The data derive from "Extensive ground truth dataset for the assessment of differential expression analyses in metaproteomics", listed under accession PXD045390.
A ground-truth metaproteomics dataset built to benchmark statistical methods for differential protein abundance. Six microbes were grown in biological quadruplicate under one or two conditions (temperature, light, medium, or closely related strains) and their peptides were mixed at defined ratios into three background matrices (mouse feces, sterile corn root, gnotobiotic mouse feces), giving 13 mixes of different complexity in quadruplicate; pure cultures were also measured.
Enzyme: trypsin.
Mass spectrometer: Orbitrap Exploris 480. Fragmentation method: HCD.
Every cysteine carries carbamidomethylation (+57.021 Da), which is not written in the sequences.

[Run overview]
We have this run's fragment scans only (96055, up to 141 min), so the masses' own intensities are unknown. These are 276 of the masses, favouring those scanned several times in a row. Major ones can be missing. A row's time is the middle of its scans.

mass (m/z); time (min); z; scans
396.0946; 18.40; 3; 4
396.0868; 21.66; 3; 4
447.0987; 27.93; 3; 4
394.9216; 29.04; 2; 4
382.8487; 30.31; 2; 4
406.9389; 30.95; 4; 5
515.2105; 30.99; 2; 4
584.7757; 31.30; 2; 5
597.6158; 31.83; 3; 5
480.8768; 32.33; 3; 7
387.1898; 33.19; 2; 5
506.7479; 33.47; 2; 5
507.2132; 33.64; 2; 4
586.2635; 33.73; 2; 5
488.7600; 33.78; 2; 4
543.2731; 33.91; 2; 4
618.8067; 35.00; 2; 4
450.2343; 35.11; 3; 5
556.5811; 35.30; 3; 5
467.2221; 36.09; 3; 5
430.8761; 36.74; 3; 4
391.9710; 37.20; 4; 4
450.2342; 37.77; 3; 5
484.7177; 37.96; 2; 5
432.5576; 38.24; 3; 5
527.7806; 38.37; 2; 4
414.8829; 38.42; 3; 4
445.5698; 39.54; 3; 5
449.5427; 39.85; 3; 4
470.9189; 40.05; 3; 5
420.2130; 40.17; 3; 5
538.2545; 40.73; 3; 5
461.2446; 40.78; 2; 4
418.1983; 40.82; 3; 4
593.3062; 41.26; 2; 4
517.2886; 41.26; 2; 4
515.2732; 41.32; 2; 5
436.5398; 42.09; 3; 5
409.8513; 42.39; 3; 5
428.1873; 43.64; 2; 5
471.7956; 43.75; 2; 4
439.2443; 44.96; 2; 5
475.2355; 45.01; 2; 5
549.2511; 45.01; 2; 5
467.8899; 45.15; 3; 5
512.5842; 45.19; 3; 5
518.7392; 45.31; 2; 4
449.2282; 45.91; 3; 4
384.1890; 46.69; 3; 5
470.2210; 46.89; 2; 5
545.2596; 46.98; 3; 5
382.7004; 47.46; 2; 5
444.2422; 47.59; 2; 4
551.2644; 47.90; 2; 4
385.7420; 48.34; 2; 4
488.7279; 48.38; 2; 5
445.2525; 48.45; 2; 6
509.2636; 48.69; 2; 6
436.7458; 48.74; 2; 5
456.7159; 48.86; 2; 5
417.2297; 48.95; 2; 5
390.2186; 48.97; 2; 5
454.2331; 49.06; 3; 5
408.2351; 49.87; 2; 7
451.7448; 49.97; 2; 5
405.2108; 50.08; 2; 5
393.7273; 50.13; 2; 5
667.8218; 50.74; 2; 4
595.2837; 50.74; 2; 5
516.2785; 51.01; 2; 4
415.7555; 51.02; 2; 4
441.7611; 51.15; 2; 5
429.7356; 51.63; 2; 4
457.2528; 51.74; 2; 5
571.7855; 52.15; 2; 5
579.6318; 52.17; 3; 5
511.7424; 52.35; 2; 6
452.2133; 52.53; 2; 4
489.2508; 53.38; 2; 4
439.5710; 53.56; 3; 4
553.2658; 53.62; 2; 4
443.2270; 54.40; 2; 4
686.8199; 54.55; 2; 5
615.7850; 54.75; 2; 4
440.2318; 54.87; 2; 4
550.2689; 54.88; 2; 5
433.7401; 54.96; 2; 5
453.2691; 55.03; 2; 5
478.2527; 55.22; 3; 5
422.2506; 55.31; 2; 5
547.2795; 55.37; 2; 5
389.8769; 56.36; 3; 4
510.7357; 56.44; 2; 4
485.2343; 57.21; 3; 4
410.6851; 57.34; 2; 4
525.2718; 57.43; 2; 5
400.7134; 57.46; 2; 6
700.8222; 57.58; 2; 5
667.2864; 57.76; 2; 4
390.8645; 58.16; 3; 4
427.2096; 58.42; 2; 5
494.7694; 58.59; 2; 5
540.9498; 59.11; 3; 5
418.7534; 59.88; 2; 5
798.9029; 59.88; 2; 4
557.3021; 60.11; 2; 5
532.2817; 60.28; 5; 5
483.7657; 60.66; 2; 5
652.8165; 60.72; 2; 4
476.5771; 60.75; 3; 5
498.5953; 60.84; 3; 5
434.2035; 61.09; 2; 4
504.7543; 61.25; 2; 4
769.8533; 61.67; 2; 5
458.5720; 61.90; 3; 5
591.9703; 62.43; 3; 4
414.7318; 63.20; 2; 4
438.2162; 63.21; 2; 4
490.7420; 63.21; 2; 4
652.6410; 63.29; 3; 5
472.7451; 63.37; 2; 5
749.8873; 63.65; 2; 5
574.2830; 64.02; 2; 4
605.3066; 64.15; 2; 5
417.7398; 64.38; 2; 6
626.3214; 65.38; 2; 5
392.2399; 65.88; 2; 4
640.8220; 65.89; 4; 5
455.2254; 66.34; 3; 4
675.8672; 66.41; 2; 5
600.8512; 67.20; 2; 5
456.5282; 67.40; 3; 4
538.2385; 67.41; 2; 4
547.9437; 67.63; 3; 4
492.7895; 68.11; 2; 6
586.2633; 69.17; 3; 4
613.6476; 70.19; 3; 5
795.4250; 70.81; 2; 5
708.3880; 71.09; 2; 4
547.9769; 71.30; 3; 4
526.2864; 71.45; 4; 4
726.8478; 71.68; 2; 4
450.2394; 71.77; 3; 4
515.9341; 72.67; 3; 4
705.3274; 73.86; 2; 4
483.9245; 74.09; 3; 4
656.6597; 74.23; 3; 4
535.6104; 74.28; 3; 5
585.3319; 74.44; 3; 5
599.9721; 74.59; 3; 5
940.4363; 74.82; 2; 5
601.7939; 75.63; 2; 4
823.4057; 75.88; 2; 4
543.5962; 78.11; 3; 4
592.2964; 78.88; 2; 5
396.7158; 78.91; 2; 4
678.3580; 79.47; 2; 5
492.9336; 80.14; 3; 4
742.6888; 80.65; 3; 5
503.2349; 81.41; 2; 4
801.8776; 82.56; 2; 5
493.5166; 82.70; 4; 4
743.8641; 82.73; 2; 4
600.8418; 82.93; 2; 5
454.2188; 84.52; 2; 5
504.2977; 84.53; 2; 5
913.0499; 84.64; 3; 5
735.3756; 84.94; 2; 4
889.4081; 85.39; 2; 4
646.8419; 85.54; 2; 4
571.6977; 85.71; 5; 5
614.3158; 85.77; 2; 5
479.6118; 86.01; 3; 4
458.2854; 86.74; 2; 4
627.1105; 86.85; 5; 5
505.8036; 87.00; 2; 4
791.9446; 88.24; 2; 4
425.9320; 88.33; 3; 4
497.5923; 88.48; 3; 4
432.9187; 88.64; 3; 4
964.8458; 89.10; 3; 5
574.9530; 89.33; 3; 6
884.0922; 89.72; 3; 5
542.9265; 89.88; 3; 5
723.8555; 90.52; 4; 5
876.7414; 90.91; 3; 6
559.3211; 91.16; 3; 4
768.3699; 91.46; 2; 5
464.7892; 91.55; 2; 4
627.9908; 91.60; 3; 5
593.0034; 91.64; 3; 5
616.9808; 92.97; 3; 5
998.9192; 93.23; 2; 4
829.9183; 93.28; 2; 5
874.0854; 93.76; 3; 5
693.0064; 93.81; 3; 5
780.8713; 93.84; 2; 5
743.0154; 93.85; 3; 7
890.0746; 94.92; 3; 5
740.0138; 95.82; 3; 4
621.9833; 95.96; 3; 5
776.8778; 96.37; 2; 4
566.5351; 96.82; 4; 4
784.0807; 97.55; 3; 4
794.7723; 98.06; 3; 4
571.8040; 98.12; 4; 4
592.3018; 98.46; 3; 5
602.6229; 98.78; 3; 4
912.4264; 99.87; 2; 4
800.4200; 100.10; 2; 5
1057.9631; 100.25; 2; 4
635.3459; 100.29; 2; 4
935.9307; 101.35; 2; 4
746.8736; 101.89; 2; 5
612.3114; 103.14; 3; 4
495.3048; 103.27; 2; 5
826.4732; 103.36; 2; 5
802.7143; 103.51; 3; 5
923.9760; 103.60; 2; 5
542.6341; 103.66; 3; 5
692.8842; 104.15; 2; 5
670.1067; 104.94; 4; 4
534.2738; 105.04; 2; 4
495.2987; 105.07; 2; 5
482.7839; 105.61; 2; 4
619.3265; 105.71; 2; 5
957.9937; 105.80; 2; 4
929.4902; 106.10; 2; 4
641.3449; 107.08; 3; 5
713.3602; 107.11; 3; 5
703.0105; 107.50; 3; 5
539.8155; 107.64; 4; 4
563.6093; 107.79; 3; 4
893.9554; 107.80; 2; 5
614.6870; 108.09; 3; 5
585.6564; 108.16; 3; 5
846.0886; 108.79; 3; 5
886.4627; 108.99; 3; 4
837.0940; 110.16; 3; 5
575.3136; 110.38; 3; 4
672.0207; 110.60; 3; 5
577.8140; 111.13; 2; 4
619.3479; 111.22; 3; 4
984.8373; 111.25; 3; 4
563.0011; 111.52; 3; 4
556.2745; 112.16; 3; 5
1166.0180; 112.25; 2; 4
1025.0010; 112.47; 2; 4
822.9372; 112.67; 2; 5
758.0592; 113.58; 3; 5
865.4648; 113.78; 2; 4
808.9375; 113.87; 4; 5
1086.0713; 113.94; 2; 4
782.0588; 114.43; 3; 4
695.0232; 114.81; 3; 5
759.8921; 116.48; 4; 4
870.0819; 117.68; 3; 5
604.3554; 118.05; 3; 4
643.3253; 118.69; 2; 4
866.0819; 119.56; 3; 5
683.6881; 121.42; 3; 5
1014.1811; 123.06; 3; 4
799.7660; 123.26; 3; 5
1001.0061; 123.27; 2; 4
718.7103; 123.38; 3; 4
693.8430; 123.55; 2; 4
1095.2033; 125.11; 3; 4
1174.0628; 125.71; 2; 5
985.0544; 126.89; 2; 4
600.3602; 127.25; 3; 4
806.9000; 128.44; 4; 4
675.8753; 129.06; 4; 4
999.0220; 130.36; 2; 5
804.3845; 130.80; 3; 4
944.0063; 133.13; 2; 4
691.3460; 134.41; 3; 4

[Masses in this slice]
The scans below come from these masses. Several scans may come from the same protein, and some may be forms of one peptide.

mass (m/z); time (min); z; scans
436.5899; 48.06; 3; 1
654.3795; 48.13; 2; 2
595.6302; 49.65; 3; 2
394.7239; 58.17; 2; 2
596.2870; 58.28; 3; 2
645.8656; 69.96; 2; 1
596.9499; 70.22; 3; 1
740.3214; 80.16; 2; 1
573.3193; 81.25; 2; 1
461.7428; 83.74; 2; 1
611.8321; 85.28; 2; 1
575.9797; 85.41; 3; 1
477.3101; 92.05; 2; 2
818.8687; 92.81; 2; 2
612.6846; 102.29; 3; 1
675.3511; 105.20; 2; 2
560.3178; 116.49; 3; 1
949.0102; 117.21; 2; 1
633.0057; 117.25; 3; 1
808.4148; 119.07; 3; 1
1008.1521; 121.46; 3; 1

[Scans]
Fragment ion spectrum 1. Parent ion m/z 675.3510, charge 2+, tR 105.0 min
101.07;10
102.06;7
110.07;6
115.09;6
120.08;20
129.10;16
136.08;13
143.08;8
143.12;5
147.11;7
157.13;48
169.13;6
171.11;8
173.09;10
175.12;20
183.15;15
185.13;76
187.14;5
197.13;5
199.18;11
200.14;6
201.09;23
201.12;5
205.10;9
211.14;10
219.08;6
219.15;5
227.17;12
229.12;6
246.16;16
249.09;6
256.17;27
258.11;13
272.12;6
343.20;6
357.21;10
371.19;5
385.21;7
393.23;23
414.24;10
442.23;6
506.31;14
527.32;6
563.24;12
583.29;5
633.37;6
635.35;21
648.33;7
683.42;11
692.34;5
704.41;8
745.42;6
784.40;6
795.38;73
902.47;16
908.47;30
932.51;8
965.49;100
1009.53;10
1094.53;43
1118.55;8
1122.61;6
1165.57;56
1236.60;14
Ranked matches:
1. LAAEGLCELFAR (99%)
Ions assigned:
m/z 965.49: y8
m/z 185.13: b2
m/z 795.38: y6
m/z 1165.57: y10
m/z 157.13: a2
m/z 1094.53: y9
m/z 908.47: y7
m/z 256.17: b3
m/z 393.23: y3
m/z 201.09: AE internal
m/z 635.35: y5
m/z 175.12: y1
m/z 120.08: F immonium
m/z 246.16: y2
m/z 506.31: y4
m/z 1236.60: y11
m/z 258.11: AEG internal
m/z 414.24: a5
m/z 173.09: AE-CO internal
m/z 357.21: a4
m/z 143.08: AA internal
m/z 171.11: GL internal
m/z 102.06: E immonium
m/z 385.21: b4
m/z 272.12: AAE internal
m/z 442.23: b5
m/z 115.09: AA-CO internal
m/z 583.29: y10++
m/z 143.12: GL-CO internal
m/z 371.19: AEGL internal

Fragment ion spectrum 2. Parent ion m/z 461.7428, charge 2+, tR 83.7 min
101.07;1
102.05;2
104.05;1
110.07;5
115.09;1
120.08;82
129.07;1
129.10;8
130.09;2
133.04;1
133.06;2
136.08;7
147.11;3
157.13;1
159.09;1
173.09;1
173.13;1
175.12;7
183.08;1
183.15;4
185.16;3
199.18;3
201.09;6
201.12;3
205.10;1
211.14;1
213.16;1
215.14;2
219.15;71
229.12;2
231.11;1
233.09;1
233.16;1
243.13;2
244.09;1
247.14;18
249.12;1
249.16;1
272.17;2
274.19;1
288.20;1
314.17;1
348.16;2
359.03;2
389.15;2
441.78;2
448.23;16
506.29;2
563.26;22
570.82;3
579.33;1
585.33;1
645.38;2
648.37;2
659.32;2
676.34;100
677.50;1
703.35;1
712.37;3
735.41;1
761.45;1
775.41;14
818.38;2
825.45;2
Ranked matches:
1. FVLDCLR (99%)
Ions assigned:
m/z 676.34: y5
m/z 120.08: F immonium
m/z 219.15: a2
m/z 563.26: y4
m/z 247.14: b2
m/z 448.23: y3
m/z 775.41: y6
m/z 175.12: y1
m/z 185.16: VL-CO internal
m/z 201.12: LD-CO internal
m/z 659.32: y5-NH3
m/z 389.15: LDC internal
m/z 229.12: LD internal
m/z 213.16: VL internal
m/z 288.20: y2
m/z 133.04: C(cam) immonium

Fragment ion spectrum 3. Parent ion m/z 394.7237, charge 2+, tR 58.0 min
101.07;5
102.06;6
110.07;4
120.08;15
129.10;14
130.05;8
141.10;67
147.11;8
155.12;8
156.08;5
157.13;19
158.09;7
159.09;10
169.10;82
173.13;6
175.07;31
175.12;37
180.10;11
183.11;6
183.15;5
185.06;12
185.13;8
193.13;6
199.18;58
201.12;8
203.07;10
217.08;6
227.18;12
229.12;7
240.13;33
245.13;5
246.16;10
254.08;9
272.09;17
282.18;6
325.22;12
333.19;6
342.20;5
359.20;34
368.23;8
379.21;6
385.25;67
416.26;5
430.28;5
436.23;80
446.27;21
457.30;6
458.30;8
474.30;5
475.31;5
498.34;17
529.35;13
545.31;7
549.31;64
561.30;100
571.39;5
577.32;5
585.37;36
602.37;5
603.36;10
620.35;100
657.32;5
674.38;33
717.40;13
Ranked matches:
1. APAIGFGR (99%)
Ions assigned:
m/z 620.35: y6
m/z 169.10: b2
m/z 436.23: y4
m/z 141.10: a2
m/z 549.31: y5
m/z 175.12: y1
m/z 359.20: y7++
m/z 240.13: b3
m/z 157.13: AI-CO internal
m/z 120.08: F immonium
m/z 717.40: y7
m/z 185.13: AI internal
m/z 158.09: y1-NH3
m/z 282.18: PAI internal
m/z 379.21: y3

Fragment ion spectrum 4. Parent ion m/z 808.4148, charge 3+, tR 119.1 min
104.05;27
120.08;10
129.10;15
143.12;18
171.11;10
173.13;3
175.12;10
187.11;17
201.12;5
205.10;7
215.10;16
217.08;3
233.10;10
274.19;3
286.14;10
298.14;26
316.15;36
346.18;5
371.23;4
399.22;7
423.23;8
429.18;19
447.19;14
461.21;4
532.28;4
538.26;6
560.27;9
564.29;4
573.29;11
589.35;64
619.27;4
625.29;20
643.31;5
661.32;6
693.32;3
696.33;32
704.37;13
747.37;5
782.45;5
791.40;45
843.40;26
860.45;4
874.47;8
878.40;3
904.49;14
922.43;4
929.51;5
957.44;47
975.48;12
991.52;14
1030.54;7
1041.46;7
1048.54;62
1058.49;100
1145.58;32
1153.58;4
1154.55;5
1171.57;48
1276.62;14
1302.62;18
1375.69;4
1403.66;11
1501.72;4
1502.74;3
Ranked matches:
1. GIDIKPSAFTDMVGSISDPAFVR (99%)
Ions assigned:
m/z 589.35: y5
m/z 1048.54: y10
m/z 791.40: y7
m/z 1145.58: b11
m/z 104.05: M immonium
m/z 143.12: a2
m/z 991.52: y9
m/z 1276.62: b12
m/z 904.49: y8
m/z 704.37: y6
m/z 573.29: b11++
m/z 171.11: b2
m/z 286.14: b3
m/z 175.12: y1
m/z 120.08: F immonium
m/z 399.22: b4
m/z 201.12: SI internal
m/z 929.51: b9
m/z 782.45: b8
m/z 564.29: b11-H2O++
m/z 619.27: PSAFTD internal
m/z 1375.69: b13
m/z 1501.72: b15-H2O
m/z 217.08: TD internal
m/z 173.13: SI-CO internal
m/z 274.19: y2
Probably co-isolated: DVTMLTNFASDTFR, charge 2, m/z 809.38; its peaks: b2 215.10, b3 316.15, y3 423.23, b4 447.19, y4 538.26, b5 560.27, y5 625.29, b6 661.32, y6 696.33, y7 843.40, b8 922.43, y8 957.44, y9 1058.49, y10 1171.57, y11 1302.62, y12 1403.66

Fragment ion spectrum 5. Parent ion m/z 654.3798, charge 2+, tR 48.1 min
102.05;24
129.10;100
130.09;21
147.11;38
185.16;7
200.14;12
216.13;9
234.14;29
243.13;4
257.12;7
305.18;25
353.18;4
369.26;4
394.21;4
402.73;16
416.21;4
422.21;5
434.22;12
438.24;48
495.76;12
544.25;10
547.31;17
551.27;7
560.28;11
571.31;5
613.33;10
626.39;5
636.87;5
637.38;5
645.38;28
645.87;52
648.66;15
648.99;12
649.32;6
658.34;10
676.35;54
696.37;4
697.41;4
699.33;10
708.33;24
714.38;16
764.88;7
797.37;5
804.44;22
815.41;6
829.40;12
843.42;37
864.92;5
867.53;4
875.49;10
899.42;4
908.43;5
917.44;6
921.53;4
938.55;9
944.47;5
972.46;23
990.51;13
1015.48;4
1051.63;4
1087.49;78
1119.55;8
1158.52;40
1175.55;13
Ranked matches:
1. QQIAGLAPTRPR (85%)
Ions assigned:
m/z 645.87: precursor-NH3++
m/z 645.38: precursor-H2O++
m/z 938.55: y9
m/z 257.12: b2
m/z 1051.63: y10
m/z 921.53: y9-NH3
m/z 697.41: y6
m/z 353.18: b3-NH3
Probably co-isolated: VLRDETEEDAKEIEASK, charge 3, m/z 654.66; its peaks: y1 147.11, y2 234.14, y3 305.18, b3 369.26, y4 434.22, y5 547.31, b5 613.33, y6 676.35, b6 714.38, y7 804.44, b7 843.42, b8 972.46, y9 990.51, b9 1087.49, y10 1119.55, b10 1158.52

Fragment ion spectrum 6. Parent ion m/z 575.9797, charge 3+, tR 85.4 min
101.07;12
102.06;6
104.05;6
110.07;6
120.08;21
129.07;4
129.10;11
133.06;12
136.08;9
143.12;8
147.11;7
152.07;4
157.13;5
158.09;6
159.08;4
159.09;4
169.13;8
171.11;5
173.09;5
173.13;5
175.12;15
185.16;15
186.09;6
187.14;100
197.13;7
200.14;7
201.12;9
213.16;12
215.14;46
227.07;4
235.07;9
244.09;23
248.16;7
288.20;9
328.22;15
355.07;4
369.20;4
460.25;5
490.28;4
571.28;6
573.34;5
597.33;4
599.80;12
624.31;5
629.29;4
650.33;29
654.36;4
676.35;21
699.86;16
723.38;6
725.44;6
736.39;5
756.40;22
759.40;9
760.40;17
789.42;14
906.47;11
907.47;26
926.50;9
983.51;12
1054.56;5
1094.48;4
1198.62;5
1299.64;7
Ranked matches:
1. TILVTGSAGHLGEALMR (99%)
Ions assigned:
m/z 187.14: a2
m/z 215.14: b2
m/z 650.33: y13++
m/z 756.40: y15++
m/z 676.35: y6
m/z 699.86: y14++
m/z 328.22: b3
m/z 175.12: y1
m/z 185.16: LV-CO internal
m/z 789.42: y7
m/z 599.80: y12++
m/z 983.51: y9
m/z 101.07: AG-CO internal
m/z 213.16: LV internal
m/z 201.12: VT internal
m/z 926.50: y8
m/z 143.12: LG-CO internal
m/z 197.13: b2-H2O
m/z 1299.64: y13
m/z 158.09: y1-NH3
m/z 110.07: H immonium
m/z 102.06: E immonium
m/z 104.05: M immonium
m/z 171.11: LG internal
m/z 1198.62: y12
m/z 460.25: b10-H2O++
m/z 1054.56: y10
m/z 173.13: VT-CO internal
m/z 129.07: AG internal
m/z 159.08: TG internal
m/z 654.36: b14++
m/z 490.28: y4

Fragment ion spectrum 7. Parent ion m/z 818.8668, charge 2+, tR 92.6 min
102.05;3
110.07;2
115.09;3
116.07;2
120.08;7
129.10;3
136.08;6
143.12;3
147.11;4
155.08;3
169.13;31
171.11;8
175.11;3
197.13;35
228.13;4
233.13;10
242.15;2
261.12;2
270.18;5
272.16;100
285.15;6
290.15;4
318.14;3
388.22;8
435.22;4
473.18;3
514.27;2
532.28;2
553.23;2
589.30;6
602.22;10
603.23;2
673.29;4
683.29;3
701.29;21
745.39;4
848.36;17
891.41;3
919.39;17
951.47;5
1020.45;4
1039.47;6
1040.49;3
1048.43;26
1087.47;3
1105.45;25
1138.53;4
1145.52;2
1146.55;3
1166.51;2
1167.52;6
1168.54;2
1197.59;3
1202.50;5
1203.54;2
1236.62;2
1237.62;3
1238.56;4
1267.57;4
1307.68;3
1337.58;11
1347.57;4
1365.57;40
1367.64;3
Ranked matches:
1. GYHDEVFAEGPYPVG (99%)
Ions assigned:
m/z 272.16: y3
m/z 1365.57: b12
m/z 197.13: PV internal
m/z 169.13: PV-CO internal
m/z 1048.43: b9
m/z 1105.45: b10
m/z 701.29: b6
m/z 919.39: b8
m/z 848.36: b7
m/z 1337.58: a12
m/z 602.22: b5
m/z 233.13: PY-CO internal
m/z 120.08: F immonium
m/z 136.08: Y immonium
m/z 589.30: y6
m/z 1202.50: b11
m/z 1347.57: b12-H2O
m/z 435.22: y4
m/z 155.08: GP internal
m/z 473.18: b4
m/z 102.05: E immonium
m/z 318.14: GPY internal
m/z 175.11: y2
m/z 683.29: b12++
m/z 1146.55: y11-H2O
m/z 532.28: y5
m/z 261.12: PY internal
m/z 110.07: H immonium
m/z 553.23: b10++

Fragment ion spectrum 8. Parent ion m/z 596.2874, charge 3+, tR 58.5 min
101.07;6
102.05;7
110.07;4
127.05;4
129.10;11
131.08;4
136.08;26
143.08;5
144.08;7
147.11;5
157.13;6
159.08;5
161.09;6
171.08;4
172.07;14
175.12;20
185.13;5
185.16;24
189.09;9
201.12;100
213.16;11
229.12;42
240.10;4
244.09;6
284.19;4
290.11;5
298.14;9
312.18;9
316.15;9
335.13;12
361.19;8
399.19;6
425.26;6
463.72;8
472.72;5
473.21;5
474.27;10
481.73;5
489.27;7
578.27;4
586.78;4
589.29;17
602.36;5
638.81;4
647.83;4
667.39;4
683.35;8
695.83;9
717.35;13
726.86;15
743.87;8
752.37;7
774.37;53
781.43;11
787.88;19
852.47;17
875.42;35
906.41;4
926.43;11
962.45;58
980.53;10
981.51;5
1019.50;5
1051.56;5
Ranked matches:
1. NGYSAENAQANELLHR (99%)
Ions assigned:
m/z 136.08: Y immonium
m/z 175.12: y1
m/z 852.47: y7
m/z 726.86: y13++
m/z 172.07: b2
m/z 335.13: b3
m/z 781.43: y6
m/z 980.53: y8
m/z 312.18: y2
m/z 683.35: y12++
m/z 144.08: a2
m/z 102.05: E immonium
m/z 425.26: y3
m/z 101.07: Q immonium
m/z 1051.56: y9
m/z 647.83: y11++
m/z 667.39: y5
m/z 110.07: H immonium
Probably co-isolated: DLSTGQDLADR, charge 2, m/z 595.79; its peaks: b2 229.12, b3 316.15, y4 474.27, y5 589.29, y6 717.35, y7 774.37, y8 875.42, y9 962.45

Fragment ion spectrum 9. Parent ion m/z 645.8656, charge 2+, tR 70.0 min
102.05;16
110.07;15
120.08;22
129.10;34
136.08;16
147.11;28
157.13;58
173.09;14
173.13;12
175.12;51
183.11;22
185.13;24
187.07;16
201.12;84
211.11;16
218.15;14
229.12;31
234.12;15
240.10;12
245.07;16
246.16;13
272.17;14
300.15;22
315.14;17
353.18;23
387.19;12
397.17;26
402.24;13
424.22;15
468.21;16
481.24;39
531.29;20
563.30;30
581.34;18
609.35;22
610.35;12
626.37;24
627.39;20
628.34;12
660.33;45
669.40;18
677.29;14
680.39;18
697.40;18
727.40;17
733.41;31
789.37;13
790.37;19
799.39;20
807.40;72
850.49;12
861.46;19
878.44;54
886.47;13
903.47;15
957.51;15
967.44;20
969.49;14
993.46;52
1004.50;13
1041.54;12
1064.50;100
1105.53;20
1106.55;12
Ranked matches:
1. (-17.03)-QQIAGLAPTRPR (95%)
Ions assigned:
m/z 175.12: y1
m/z 481.24: b5
m/z 626.37: y5
m/z 353.18: b3
m/z 697.40: y6
m/z 680.39: y6-NH3
m/z 581.34: y11-H2O++
m/z 424.22: b4
m/z 272.17: y2
m/z 240.10: b2
m/z 850.49: y8-NH3

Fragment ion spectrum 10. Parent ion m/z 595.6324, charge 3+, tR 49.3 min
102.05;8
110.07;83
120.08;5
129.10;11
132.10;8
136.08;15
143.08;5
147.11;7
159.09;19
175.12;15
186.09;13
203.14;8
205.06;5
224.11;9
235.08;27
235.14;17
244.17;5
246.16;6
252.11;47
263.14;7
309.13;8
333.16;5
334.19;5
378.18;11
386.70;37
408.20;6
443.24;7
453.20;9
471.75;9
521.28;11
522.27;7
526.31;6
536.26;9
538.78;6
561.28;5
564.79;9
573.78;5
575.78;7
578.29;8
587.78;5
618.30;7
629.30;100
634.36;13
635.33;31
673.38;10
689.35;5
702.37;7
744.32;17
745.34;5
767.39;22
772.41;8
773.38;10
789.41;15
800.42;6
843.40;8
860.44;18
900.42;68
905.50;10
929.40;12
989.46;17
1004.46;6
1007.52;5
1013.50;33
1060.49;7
Ranked matches:
1. NHGVGAVHLGVDPNNER (99%)
Ions assigned:
m/z 629.30: y5
m/z 110.07: H immonium
m/z 900.42: y8
m/z 252.11: b2
m/z 386.70: b8++
m/z 1013.50: y9
m/z 635.33: b7
m/z 235.08: b2-NH3
m/z 767.39: y15++
m/z 744.32: y6
m/z 175.12: y1
m/z 521.28: b11++
m/z 378.18: b8-NH3++
m/z 471.75: b10++
m/z 536.26: b6
m/z 224.11: a2
m/z 843.40: y7
m/z 102.05: E immonium
m/z 309.13: b3
m/z 618.30: b7-NH3
m/z 575.78: y10++
m/z 443.24: b9++
m/z 408.20: b4
m/z 689.35: y13++

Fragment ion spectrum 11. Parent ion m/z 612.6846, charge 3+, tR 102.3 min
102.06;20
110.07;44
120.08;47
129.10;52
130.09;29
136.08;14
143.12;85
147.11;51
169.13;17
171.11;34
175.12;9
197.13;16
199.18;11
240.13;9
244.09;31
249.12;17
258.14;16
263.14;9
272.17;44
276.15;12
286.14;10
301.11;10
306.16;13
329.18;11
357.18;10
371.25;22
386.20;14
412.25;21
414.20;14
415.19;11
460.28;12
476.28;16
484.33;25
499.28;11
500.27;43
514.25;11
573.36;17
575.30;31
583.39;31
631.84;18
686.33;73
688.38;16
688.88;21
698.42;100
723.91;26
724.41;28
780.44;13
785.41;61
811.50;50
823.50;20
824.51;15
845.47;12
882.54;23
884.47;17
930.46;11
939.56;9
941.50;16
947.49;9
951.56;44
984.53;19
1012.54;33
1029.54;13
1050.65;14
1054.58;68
Ranked matches:
1. RVDISDVVGAHLLALEK at M+1 (99%)
Ions assigned:
m/z 785.41: b7
m/z 129.10: y1-H2O
m/z 147.11: y1
m/z 120.08: b2-NH3++
m/z 951.56: y9
m/z 110.07: H immonium
m/z 1012.54: b10
m/z 575.30: b11++
m/z 130.09: y1-NH3
m/z 724.41: y14-NH3++
m/z 723.91: b14++
m/z 412.25: y7++
m/z 688.88: b13++ isotope
m/z 823.50: y7
m/z 102.06: E immonium
m/z 631.84: b12++
m/z 884.47: b8
m/z 573.36: y5
m/z 688.38: b13++
m/z 258.14: y2-H2O
m/z 941.50: b9
m/z 476.28: y9++
m/z 780.44: b15++
m/z 276.15: y2
m/z 460.28: y4

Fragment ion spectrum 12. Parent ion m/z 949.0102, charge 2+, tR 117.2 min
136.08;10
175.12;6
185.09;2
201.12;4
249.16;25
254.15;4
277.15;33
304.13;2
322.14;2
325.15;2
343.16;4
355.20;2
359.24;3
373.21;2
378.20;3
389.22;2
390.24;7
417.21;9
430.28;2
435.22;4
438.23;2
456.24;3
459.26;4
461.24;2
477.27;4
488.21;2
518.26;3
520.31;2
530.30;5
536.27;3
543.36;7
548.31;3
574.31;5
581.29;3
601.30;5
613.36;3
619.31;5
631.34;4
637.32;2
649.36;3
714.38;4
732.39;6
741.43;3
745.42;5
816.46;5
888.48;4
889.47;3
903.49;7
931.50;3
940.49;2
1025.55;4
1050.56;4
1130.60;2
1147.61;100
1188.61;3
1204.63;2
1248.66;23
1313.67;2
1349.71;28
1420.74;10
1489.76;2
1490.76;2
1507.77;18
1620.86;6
Ranked matches:
1. YIISATTPFSASDLAAIR (99%)
Ions assigned:
m/z 1147.61: y11
m/z 277.15: b2
m/z 1349.71: y13
m/z 249.16: a2
m/z 1248.66: y12
m/z 1507.77: y15
m/z 1420.74: y14
m/z 136.08: Y immonium
m/z 903.49: y9
m/z 390.24: b3
m/z 543.36: y5
m/z 732.39: b7-H2O
m/z 175.12: y1
m/z 1620.86: y16
m/z 530.30: b5-H2O
m/z 574.31: y11++
m/z 816.46: y8
m/z 745.42: y7
m/z 1050.56: y10
m/z 631.34: b6-H2O
m/z 459.26: b4-H2O
m/z 477.27: b4
m/z 201.12: IS internal
m/z 359.24: y3
m/z 649.36: b6
m/z 548.31: b5
m/z 1490.76: y15-H2O isotope
m/z 430.28: y4
m/z 373.21: ISAT internal
m/z 1489.76: y15-H2O
m/z 520.31: a5
m/z 940.49: precursor-NH3++

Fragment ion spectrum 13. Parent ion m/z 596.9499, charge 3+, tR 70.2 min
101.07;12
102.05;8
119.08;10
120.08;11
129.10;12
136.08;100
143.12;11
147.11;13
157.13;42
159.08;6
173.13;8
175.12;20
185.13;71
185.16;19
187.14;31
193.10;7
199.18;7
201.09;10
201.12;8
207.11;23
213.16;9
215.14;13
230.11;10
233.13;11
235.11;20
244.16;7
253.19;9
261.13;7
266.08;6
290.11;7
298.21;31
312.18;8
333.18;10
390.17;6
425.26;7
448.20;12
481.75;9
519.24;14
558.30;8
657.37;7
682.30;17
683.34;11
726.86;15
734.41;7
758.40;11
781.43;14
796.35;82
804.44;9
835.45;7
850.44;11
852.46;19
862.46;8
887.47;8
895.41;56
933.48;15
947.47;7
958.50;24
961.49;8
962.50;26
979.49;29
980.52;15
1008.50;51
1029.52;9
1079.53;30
Ranked matches:
1. N(+0.98)GYSAENAQANELLHR at M+1 (90%)
Ions assigned:
m/z 136.08: Y immonium
m/z 962.50: y8-H2O
m/z 175.12: y1
m/z 852.46: y7
m/z 726.86: y13++
m/z 980.52: y8
m/z 781.43: y6
m/z 101.07: Q immonium
m/z 683.34: y12++
m/z 481.75: y8-H2O++
m/z 312.18: y2
m/z 102.05: E immonium
m/z 835.45: y7-NH3
m/z 425.26: y3

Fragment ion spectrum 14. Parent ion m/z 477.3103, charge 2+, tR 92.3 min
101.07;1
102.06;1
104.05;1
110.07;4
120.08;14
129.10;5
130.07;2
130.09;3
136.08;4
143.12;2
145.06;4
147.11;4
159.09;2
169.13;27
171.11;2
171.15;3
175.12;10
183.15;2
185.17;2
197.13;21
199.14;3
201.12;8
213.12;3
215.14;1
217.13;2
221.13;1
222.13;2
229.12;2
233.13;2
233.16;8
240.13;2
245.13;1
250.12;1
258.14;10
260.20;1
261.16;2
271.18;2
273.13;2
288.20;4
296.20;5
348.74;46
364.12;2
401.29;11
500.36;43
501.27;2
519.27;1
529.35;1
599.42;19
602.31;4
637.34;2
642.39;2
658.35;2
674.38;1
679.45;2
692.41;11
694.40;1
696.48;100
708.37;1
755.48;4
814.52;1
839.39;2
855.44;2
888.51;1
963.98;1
Ranked matches:
1. SGLPVVILR (99%)
Ions assigned:
m/z 696.48: y6
m/z 348.74: y6++
m/z 500.36: y4
m/z 169.13: PV-CO internal
m/z 197.13: PV internal
m/z 599.42: y5
m/z 401.29: y3
m/z 258.14: b3
m/z 175.12: y1
m/z 296.20: PVV internal
m/z 288.20: y2
m/z 145.06: b2
m/z 171.15: VV-CO internal
m/z 199.14: VV internal
m/z 143.12: GL-CO internal
m/z 679.45: y6-NH3
m/z 171.11: GL internal
m/z 271.18: y2-NH3
m/z 240.13: b3-H2O

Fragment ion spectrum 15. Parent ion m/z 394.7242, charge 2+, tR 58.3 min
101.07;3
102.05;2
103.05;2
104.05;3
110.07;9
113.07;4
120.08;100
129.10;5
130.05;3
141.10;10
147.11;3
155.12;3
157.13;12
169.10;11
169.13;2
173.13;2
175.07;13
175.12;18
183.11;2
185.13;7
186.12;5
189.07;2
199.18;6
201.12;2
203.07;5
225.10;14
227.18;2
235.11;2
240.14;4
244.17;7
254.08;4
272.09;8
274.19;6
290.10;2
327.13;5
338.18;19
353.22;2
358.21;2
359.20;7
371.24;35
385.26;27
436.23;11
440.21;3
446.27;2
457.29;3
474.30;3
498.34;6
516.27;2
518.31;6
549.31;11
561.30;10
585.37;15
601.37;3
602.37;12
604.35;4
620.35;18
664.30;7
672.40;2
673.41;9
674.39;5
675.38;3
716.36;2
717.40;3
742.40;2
Same precursor as scan 3 and at about the same time. Recurring here: that scan's b2, b3, y1, y4, y5, y6, y7 and y7++.
Ranked matches:
1. APAIGFGR (99%)
Ions assigned:
m/z 120.08: F immonium
m/z 175.12: y1
m/z 620.35: y6
m/z 436.23: y4
m/z 169.10: b2
m/z 549.31: y5
m/z 141.10: a2
m/z 359.20: y7++
m/z 240.14: b3
m/z 717.40: y7
Probably co-isolated: SHLPGGDFPVR, charge 3, m/z 394.54; its peaks: b2 225.10, y2 274.19, b3 338.18, y3 371.24, y4 518.31, b7 664.30

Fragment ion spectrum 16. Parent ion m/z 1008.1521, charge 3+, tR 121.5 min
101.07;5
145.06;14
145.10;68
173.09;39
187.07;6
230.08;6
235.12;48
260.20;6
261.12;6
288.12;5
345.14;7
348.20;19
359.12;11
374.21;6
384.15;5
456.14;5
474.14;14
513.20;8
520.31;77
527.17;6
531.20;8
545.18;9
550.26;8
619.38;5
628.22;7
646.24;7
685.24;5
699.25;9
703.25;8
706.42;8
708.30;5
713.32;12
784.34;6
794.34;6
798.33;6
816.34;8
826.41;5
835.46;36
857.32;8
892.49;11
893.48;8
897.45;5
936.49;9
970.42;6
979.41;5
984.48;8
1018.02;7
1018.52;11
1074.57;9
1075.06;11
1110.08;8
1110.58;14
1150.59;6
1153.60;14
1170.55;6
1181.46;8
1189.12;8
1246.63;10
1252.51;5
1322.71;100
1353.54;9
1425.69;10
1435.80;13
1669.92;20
Ranked matches:
1. TAN(+0.98)GGEDASALYSDPHLPGYIWSVPYLK (99%)
Ions assigned:
m/z 1322.71: y11
m/z 520.31: y4
m/z 145.10: a2
m/z 235.12: PH internal
m/z 173.09: b2
m/z 835.46: y14++
m/z 1669.92: y14
m/z 348.20: PHL internal
m/z 1110.58: y19++ isotope
m/z 1153.60: y20++
m/z 1435.80: y12
m/z 892.49: y7
m/z 359.12: N(+0.98)GGE internal
m/z 1018.52: y17++ isotope
m/z 1246.63: y22++
m/z 1425.69: y26++
m/z 936.49: y16++
m/z 1074.57: y18++
m/z 1353.54: b14
m/z 699.25: b8-H2O
m/z 1189.12: y21++
m/z 857.32: b10-H2O
m/z 513.20: b6-H2O
m/z 531.20: b6
m/z 1110.08: y19++
m/z 706.42: y6
m/z 345.14: b4
m/z 646.24: b7
m/z 1018.02: y17++
m/z 628.22: b7-H2O
m/z 374.21: PYL internal
m/z 260.20: y2
m/z 187.07: AN(+0.98) internal
m/z 794.34: b16++
m/z 261.12: PY internal
m/z 230.08: N(+0.98)GG internal
m/z 970.42: b11-H2O
m/z 619.38: y5
m/z 384.15: b5-H2O
m/z 288.12: b3

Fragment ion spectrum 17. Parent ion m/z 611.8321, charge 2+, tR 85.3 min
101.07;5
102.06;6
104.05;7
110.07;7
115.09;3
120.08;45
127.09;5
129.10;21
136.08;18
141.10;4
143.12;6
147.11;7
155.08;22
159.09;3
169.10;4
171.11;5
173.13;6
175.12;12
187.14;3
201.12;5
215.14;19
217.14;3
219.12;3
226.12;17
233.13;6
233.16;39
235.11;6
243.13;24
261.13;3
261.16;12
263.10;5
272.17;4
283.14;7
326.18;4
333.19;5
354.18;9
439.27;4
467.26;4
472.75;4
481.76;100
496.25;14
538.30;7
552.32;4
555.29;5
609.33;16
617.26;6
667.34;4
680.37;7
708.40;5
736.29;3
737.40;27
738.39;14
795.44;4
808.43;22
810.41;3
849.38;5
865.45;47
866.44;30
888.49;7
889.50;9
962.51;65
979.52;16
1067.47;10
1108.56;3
Ranked matches:
1. LFPGAGALYASR (50%)
2. LFPGAGAIYASR (50%)
Ions assigned (best match):
m/z 481.76: y10++
m/z 962.51: y10
m/z 865.45: y9
m/z 120.08: F immonium
m/z 233.16: a2
m/z 737.40: y7
m/z 808.43: y8
m/z 155.08: PG internal
m/z 136.08: Y immonium
m/z 226.12: PGA internal
m/z 609.33: y5
m/z 496.25: y4
m/z 175.12: y1
m/z 261.16: b2
m/z 354.18: PGAGA internal
m/z 680.37: y6
m/z 283.14: PGAG internal
m/z 235.11: YA internal
m/z 127.09: PG-CO internal
m/z 555.29: y11++
m/z 333.19: y3
m/z 472.75: y10-H2O++
m/z 467.26: PGAGAL internal
Probably co-isolated: IELGAADYTLR, charge 2, m/z 611.33; its peaks: b2 243.13, y4 552.32, y5 667.34, y9 979.52, y10 1108.56

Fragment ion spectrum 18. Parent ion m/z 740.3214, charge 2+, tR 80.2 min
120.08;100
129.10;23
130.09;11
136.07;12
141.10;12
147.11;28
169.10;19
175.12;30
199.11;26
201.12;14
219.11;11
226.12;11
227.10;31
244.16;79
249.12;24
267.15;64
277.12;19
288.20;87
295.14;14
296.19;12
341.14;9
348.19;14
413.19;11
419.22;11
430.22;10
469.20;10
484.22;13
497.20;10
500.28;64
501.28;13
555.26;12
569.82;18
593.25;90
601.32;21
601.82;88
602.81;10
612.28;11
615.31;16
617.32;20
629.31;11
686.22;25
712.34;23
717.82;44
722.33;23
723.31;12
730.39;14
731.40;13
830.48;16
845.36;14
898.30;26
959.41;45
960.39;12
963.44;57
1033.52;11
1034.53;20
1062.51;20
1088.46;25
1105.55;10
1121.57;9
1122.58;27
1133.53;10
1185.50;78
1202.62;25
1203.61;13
Ranked matches:
1. FFPENDDDPDIR (99%)
Ions assigned:
m/z 120.08: F immonium
m/z 593.25: y10++
m/z 288.20: y2
m/z 1185.50: y10
m/z 500.28: y4
m/z 267.15: a2
m/z 959.41: y8
m/z 175.12: y1
m/z 686.22: PENDDD internal
m/z 1088.46: y9
m/z 615.31: y5
m/z 295.14: b2
m/z 845.36: y7
m/z 341.14: PEN internal

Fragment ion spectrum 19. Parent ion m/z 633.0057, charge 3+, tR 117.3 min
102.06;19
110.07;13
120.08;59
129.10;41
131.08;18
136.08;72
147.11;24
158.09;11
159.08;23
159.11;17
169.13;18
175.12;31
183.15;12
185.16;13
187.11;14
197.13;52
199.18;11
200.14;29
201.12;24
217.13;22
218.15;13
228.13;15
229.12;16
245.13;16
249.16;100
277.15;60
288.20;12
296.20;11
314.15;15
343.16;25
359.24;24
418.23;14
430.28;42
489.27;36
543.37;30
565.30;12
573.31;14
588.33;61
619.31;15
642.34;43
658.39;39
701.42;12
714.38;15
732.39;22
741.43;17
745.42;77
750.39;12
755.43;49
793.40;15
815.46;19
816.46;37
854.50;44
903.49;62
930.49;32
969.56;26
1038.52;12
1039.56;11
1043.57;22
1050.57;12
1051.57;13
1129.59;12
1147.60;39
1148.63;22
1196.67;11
The same neutral mass as scan 12, at another charge and at about the same time. Recurring here: scan 12's y3, y4, y5, y7, y8, y9, y10 and y11.
Ranked matches:
1. YIISATTPFSASDLAAIR (99%)
Ions assigned:
m/z 249.16: a2
m/z 745.42: y7
m/z 136.08: Y immonium
m/z 903.49: y9
m/z 277.15: b2
m/z 120.08: F immonium
m/z 430.28: y4
m/z 1147.60: y11
m/z 658.39: y6
m/z 816.46: y8
m/z 175.12: y1
m/z 543.37: y5
m/z 201.12: IS internal
m/z 359.24: y3
m/z 159.08: SA internal
m/z 732.39: b7-H2O
m/z 217.13: PF-CO internal
m/z 131.08: SA-CO internal
m/z 229.12: DL internal
m/z 245.13: PF internal
m/z 1051.57: y10 isotope
m/z 565.30: y11-H2O++
m/z 1129.59: y11-H2O
m/z 1050.57: y10
m/z 288.20: y2
m/z 750.39: b7
m/z 158.09: y1-NH3

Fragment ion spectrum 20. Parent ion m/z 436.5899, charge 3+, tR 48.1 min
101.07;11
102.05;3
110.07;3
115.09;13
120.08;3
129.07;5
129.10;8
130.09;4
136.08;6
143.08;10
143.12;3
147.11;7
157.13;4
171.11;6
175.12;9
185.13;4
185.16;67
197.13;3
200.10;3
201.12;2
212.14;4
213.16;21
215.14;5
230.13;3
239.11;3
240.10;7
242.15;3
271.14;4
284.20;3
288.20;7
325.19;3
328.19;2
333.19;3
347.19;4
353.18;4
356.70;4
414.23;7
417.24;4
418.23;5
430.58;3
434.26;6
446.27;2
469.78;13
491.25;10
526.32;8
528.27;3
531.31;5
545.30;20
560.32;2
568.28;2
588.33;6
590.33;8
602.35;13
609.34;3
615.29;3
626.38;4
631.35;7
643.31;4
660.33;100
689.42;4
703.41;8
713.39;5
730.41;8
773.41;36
Ranked matches:
1. QQIAGLAPTRPR (85%)
Ions assigned:
m/z 469.78: y9++
m/z 101.07: a1
m/z 175.12: y1
m/z 526.32: y10++
m/z 240.10: b2-NH3
m/z 434.26: y8++
m/z 626.38: y5
m/z 353.18: b3-NH3
m/z 239.11: b2-H2O
m/z 609.34: y5-NH3
m/z 430.58: precursor-H2O+++

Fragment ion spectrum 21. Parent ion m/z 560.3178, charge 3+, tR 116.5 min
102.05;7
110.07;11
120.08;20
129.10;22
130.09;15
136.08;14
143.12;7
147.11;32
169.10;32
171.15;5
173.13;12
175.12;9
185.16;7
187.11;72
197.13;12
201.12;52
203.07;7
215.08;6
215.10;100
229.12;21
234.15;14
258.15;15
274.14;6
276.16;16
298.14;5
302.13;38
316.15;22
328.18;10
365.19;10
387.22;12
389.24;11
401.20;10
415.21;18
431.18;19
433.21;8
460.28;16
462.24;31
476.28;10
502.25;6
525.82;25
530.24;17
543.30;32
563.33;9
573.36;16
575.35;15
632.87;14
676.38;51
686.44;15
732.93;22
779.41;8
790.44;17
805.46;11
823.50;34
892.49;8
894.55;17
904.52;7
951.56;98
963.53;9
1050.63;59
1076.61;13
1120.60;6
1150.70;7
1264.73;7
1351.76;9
Ranked matches:
1. VDISDVVGAHLLALEK (99%)
Ions assigned:
m/z 215.10: b2
m/z 951.56: y9
m/z 187.11: a2
m/z 1050.63: y10
m/z 201.12: IS internal
m/z 676.38: y13++
m/z 302.13: SDV internal
m/z 823.50: y7
m/z 147.11: y1
m/z 525.82: y10++
m/z 316.15: DIS internal
m/z 732.93: y14++
m/z 129.10: y1-H2O
m/z 229.12: DI internal
m/z 431.18: DISD internal
m/z 894.55: y8
m/z 790.44: y15++
m/z 530.24: b5
m/z 573.36: y5
m/z 276.16: y2
m/z 460.28: y4
m/z 258.15: y2-H2O
m/z 575.35: y11++
m/z 686.44: y6
m/z 130.09: y1-NH3
m/z 632.87: y12++
m/z 173.13: IS-CO internal
m/z 389.24: y3
m/z 110.07: H immonium
m/z 401.20: SDVV internal
m/z 476.28: y9++
m/z 1351.76: y13
m/z 102.05: E immonium
m/z 1264.73: y12
m/z 203.07: SD internal
m/z 502.25: a5
m/z 298.14: DIS-H2O internal

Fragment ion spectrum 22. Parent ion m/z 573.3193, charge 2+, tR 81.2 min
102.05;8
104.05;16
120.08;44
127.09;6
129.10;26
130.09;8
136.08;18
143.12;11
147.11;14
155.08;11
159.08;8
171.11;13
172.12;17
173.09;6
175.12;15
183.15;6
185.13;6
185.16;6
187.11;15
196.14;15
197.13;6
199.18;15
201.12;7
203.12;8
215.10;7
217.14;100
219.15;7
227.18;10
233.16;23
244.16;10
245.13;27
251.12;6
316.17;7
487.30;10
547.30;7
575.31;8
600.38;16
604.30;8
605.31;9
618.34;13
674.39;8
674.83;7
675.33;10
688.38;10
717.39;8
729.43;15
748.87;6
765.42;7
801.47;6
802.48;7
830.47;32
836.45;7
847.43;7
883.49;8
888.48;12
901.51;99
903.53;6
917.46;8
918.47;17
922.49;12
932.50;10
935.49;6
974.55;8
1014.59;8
Ranked matches:
1. MIATELQALR (99%)
Ions assigned:
m/z 217.14: a2
m/z 901.51: y8
m/z 830.47: y7
m/z 245.13: b2
m/z 104.05: M immonium
m/z 600.38: y5
m/z 729.43: y6
m/z 175.12: y1
m/z 487.30: y4
m/z 883.49: y8-H2O
m/z 1014.59: y9
m/z 102.05: E immonium
m/z 316.17: b3

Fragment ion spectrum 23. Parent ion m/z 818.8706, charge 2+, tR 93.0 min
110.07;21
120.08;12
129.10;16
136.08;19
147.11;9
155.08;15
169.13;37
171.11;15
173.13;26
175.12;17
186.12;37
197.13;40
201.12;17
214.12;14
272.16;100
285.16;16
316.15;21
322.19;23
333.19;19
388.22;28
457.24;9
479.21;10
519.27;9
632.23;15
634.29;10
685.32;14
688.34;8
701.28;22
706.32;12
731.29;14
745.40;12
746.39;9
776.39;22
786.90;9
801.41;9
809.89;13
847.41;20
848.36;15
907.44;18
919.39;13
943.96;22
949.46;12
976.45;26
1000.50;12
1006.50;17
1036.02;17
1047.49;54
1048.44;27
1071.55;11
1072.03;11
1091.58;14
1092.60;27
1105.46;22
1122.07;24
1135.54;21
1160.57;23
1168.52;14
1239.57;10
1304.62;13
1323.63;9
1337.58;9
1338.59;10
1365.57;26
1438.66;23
The same precursor as scan 7 and at about the same time. Shared peaks include scan 7's b6, b7, b8, b9, b10, b12 and y3.
Ranked matches:
1. GYHDEVFAEGPYPVG (90%)
Ions assigned:
m/z 272.16: y3
m/z 1048.44: b9
m/z 1365.57: b12
m/z 701.28: b6
m/z 1105.46: b10
m/z 110.07: H immonium
m/z 136.08: Y immonium
m/z 848.36: b7
m/z 919.39: b8
m/z 120.08: F immonium
m/z 1338.59: a12 isotope
m/z 457.24: PYPV internal
m/z 1337.58: a12

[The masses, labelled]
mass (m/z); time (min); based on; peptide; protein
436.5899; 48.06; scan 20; QQIAGLAPTRPR; Acetyltransferase (Q1MIQ9)
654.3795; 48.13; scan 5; QQIAGLAPTRPR; Acetyltransferase (Q1MIQ9)
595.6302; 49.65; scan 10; NHGVGAVHLGVDPNNER; Acetyltransferase (Q1MIQ9)
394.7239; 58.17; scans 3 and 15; APAIGFGR; Oxidoreductase (Q1MC40)
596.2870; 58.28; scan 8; NGYSAENAQANELLHR; Oxidoreductase (Q1MC40)
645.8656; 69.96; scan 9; (-17.03)-QQIAGLAPTRPR; Acetyltransferase (Q1MIQ9)
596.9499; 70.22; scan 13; N(+0.98)GYSAENAQANELLHR at M+1; Oxidoreductase (Q1MC40)
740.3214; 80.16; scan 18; FFPENDDDPDIR; Oxidoreductase (Q1MC40)
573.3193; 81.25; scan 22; MIATELQALR; Acetyltransferase (Q1MIQ9)
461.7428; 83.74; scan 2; FVLDCLR; Oxidoreductase (Q1MC40)
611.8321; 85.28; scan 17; LFPGAGALYASR (I or L uncertain); Oxidoreductase (Q1MC40)
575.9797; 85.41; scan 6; TILVTGSAGHLGEALMR; Oxidoreductase (Q1MC40)
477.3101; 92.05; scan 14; SGLPVVILR; Oxidoreductase (Q1MC40)
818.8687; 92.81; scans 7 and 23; GYHDEVFAEGPYPVG; Oxidoreductase (Q1MC40)
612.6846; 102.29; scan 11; RVDISDVVGAHLLALEK at M+1; Oxidoreductase (Q1MC40)
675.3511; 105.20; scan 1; LAAEGLCELFAR; Oxidoreductase (Q1MC40)
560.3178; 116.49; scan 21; VDISDVVGAHLLALEK; Oxidoreductase (Q1MC40)
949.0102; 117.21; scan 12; YIISATTPFSASDLAAIR; Oxidoreductase (Q1MC40)
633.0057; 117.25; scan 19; YIISATTPFSASDLAAIR; Oxidoreductase (Q1MC40)
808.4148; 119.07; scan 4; GIDIKPSAFTDMVGSISDPAFVR; Oxidoreductase (Q1MC40)
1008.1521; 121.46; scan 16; TAN(+0.98)GGEDASALYSDPHLPGYIWSVPYLK; Acetyltransferase (Q1MIQ9)

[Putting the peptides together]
- Scans 1, 2, 3, 4, 6, 7, 8, 11, 12, 13, 14, 15, 17, 18, 19, 21 and 23: 13 peptides of Oxidoreductase (RL4002, Q1MC40, Rhizobium johnstonii). These scans cover residues 3-19, 30-52, 144-155, 157-165, 169-239, 249-260, 291-297 and 314-328 of its 328 residues.
- Scans 5, 9, 10, 16, 20 and 22: 4 peptides of Acetyltransferase (RL1656, Q1MIQ9, Rhizobium johnstonii). These scans cover residues 26-53, 95-106 and 149-175 of its 205 residues.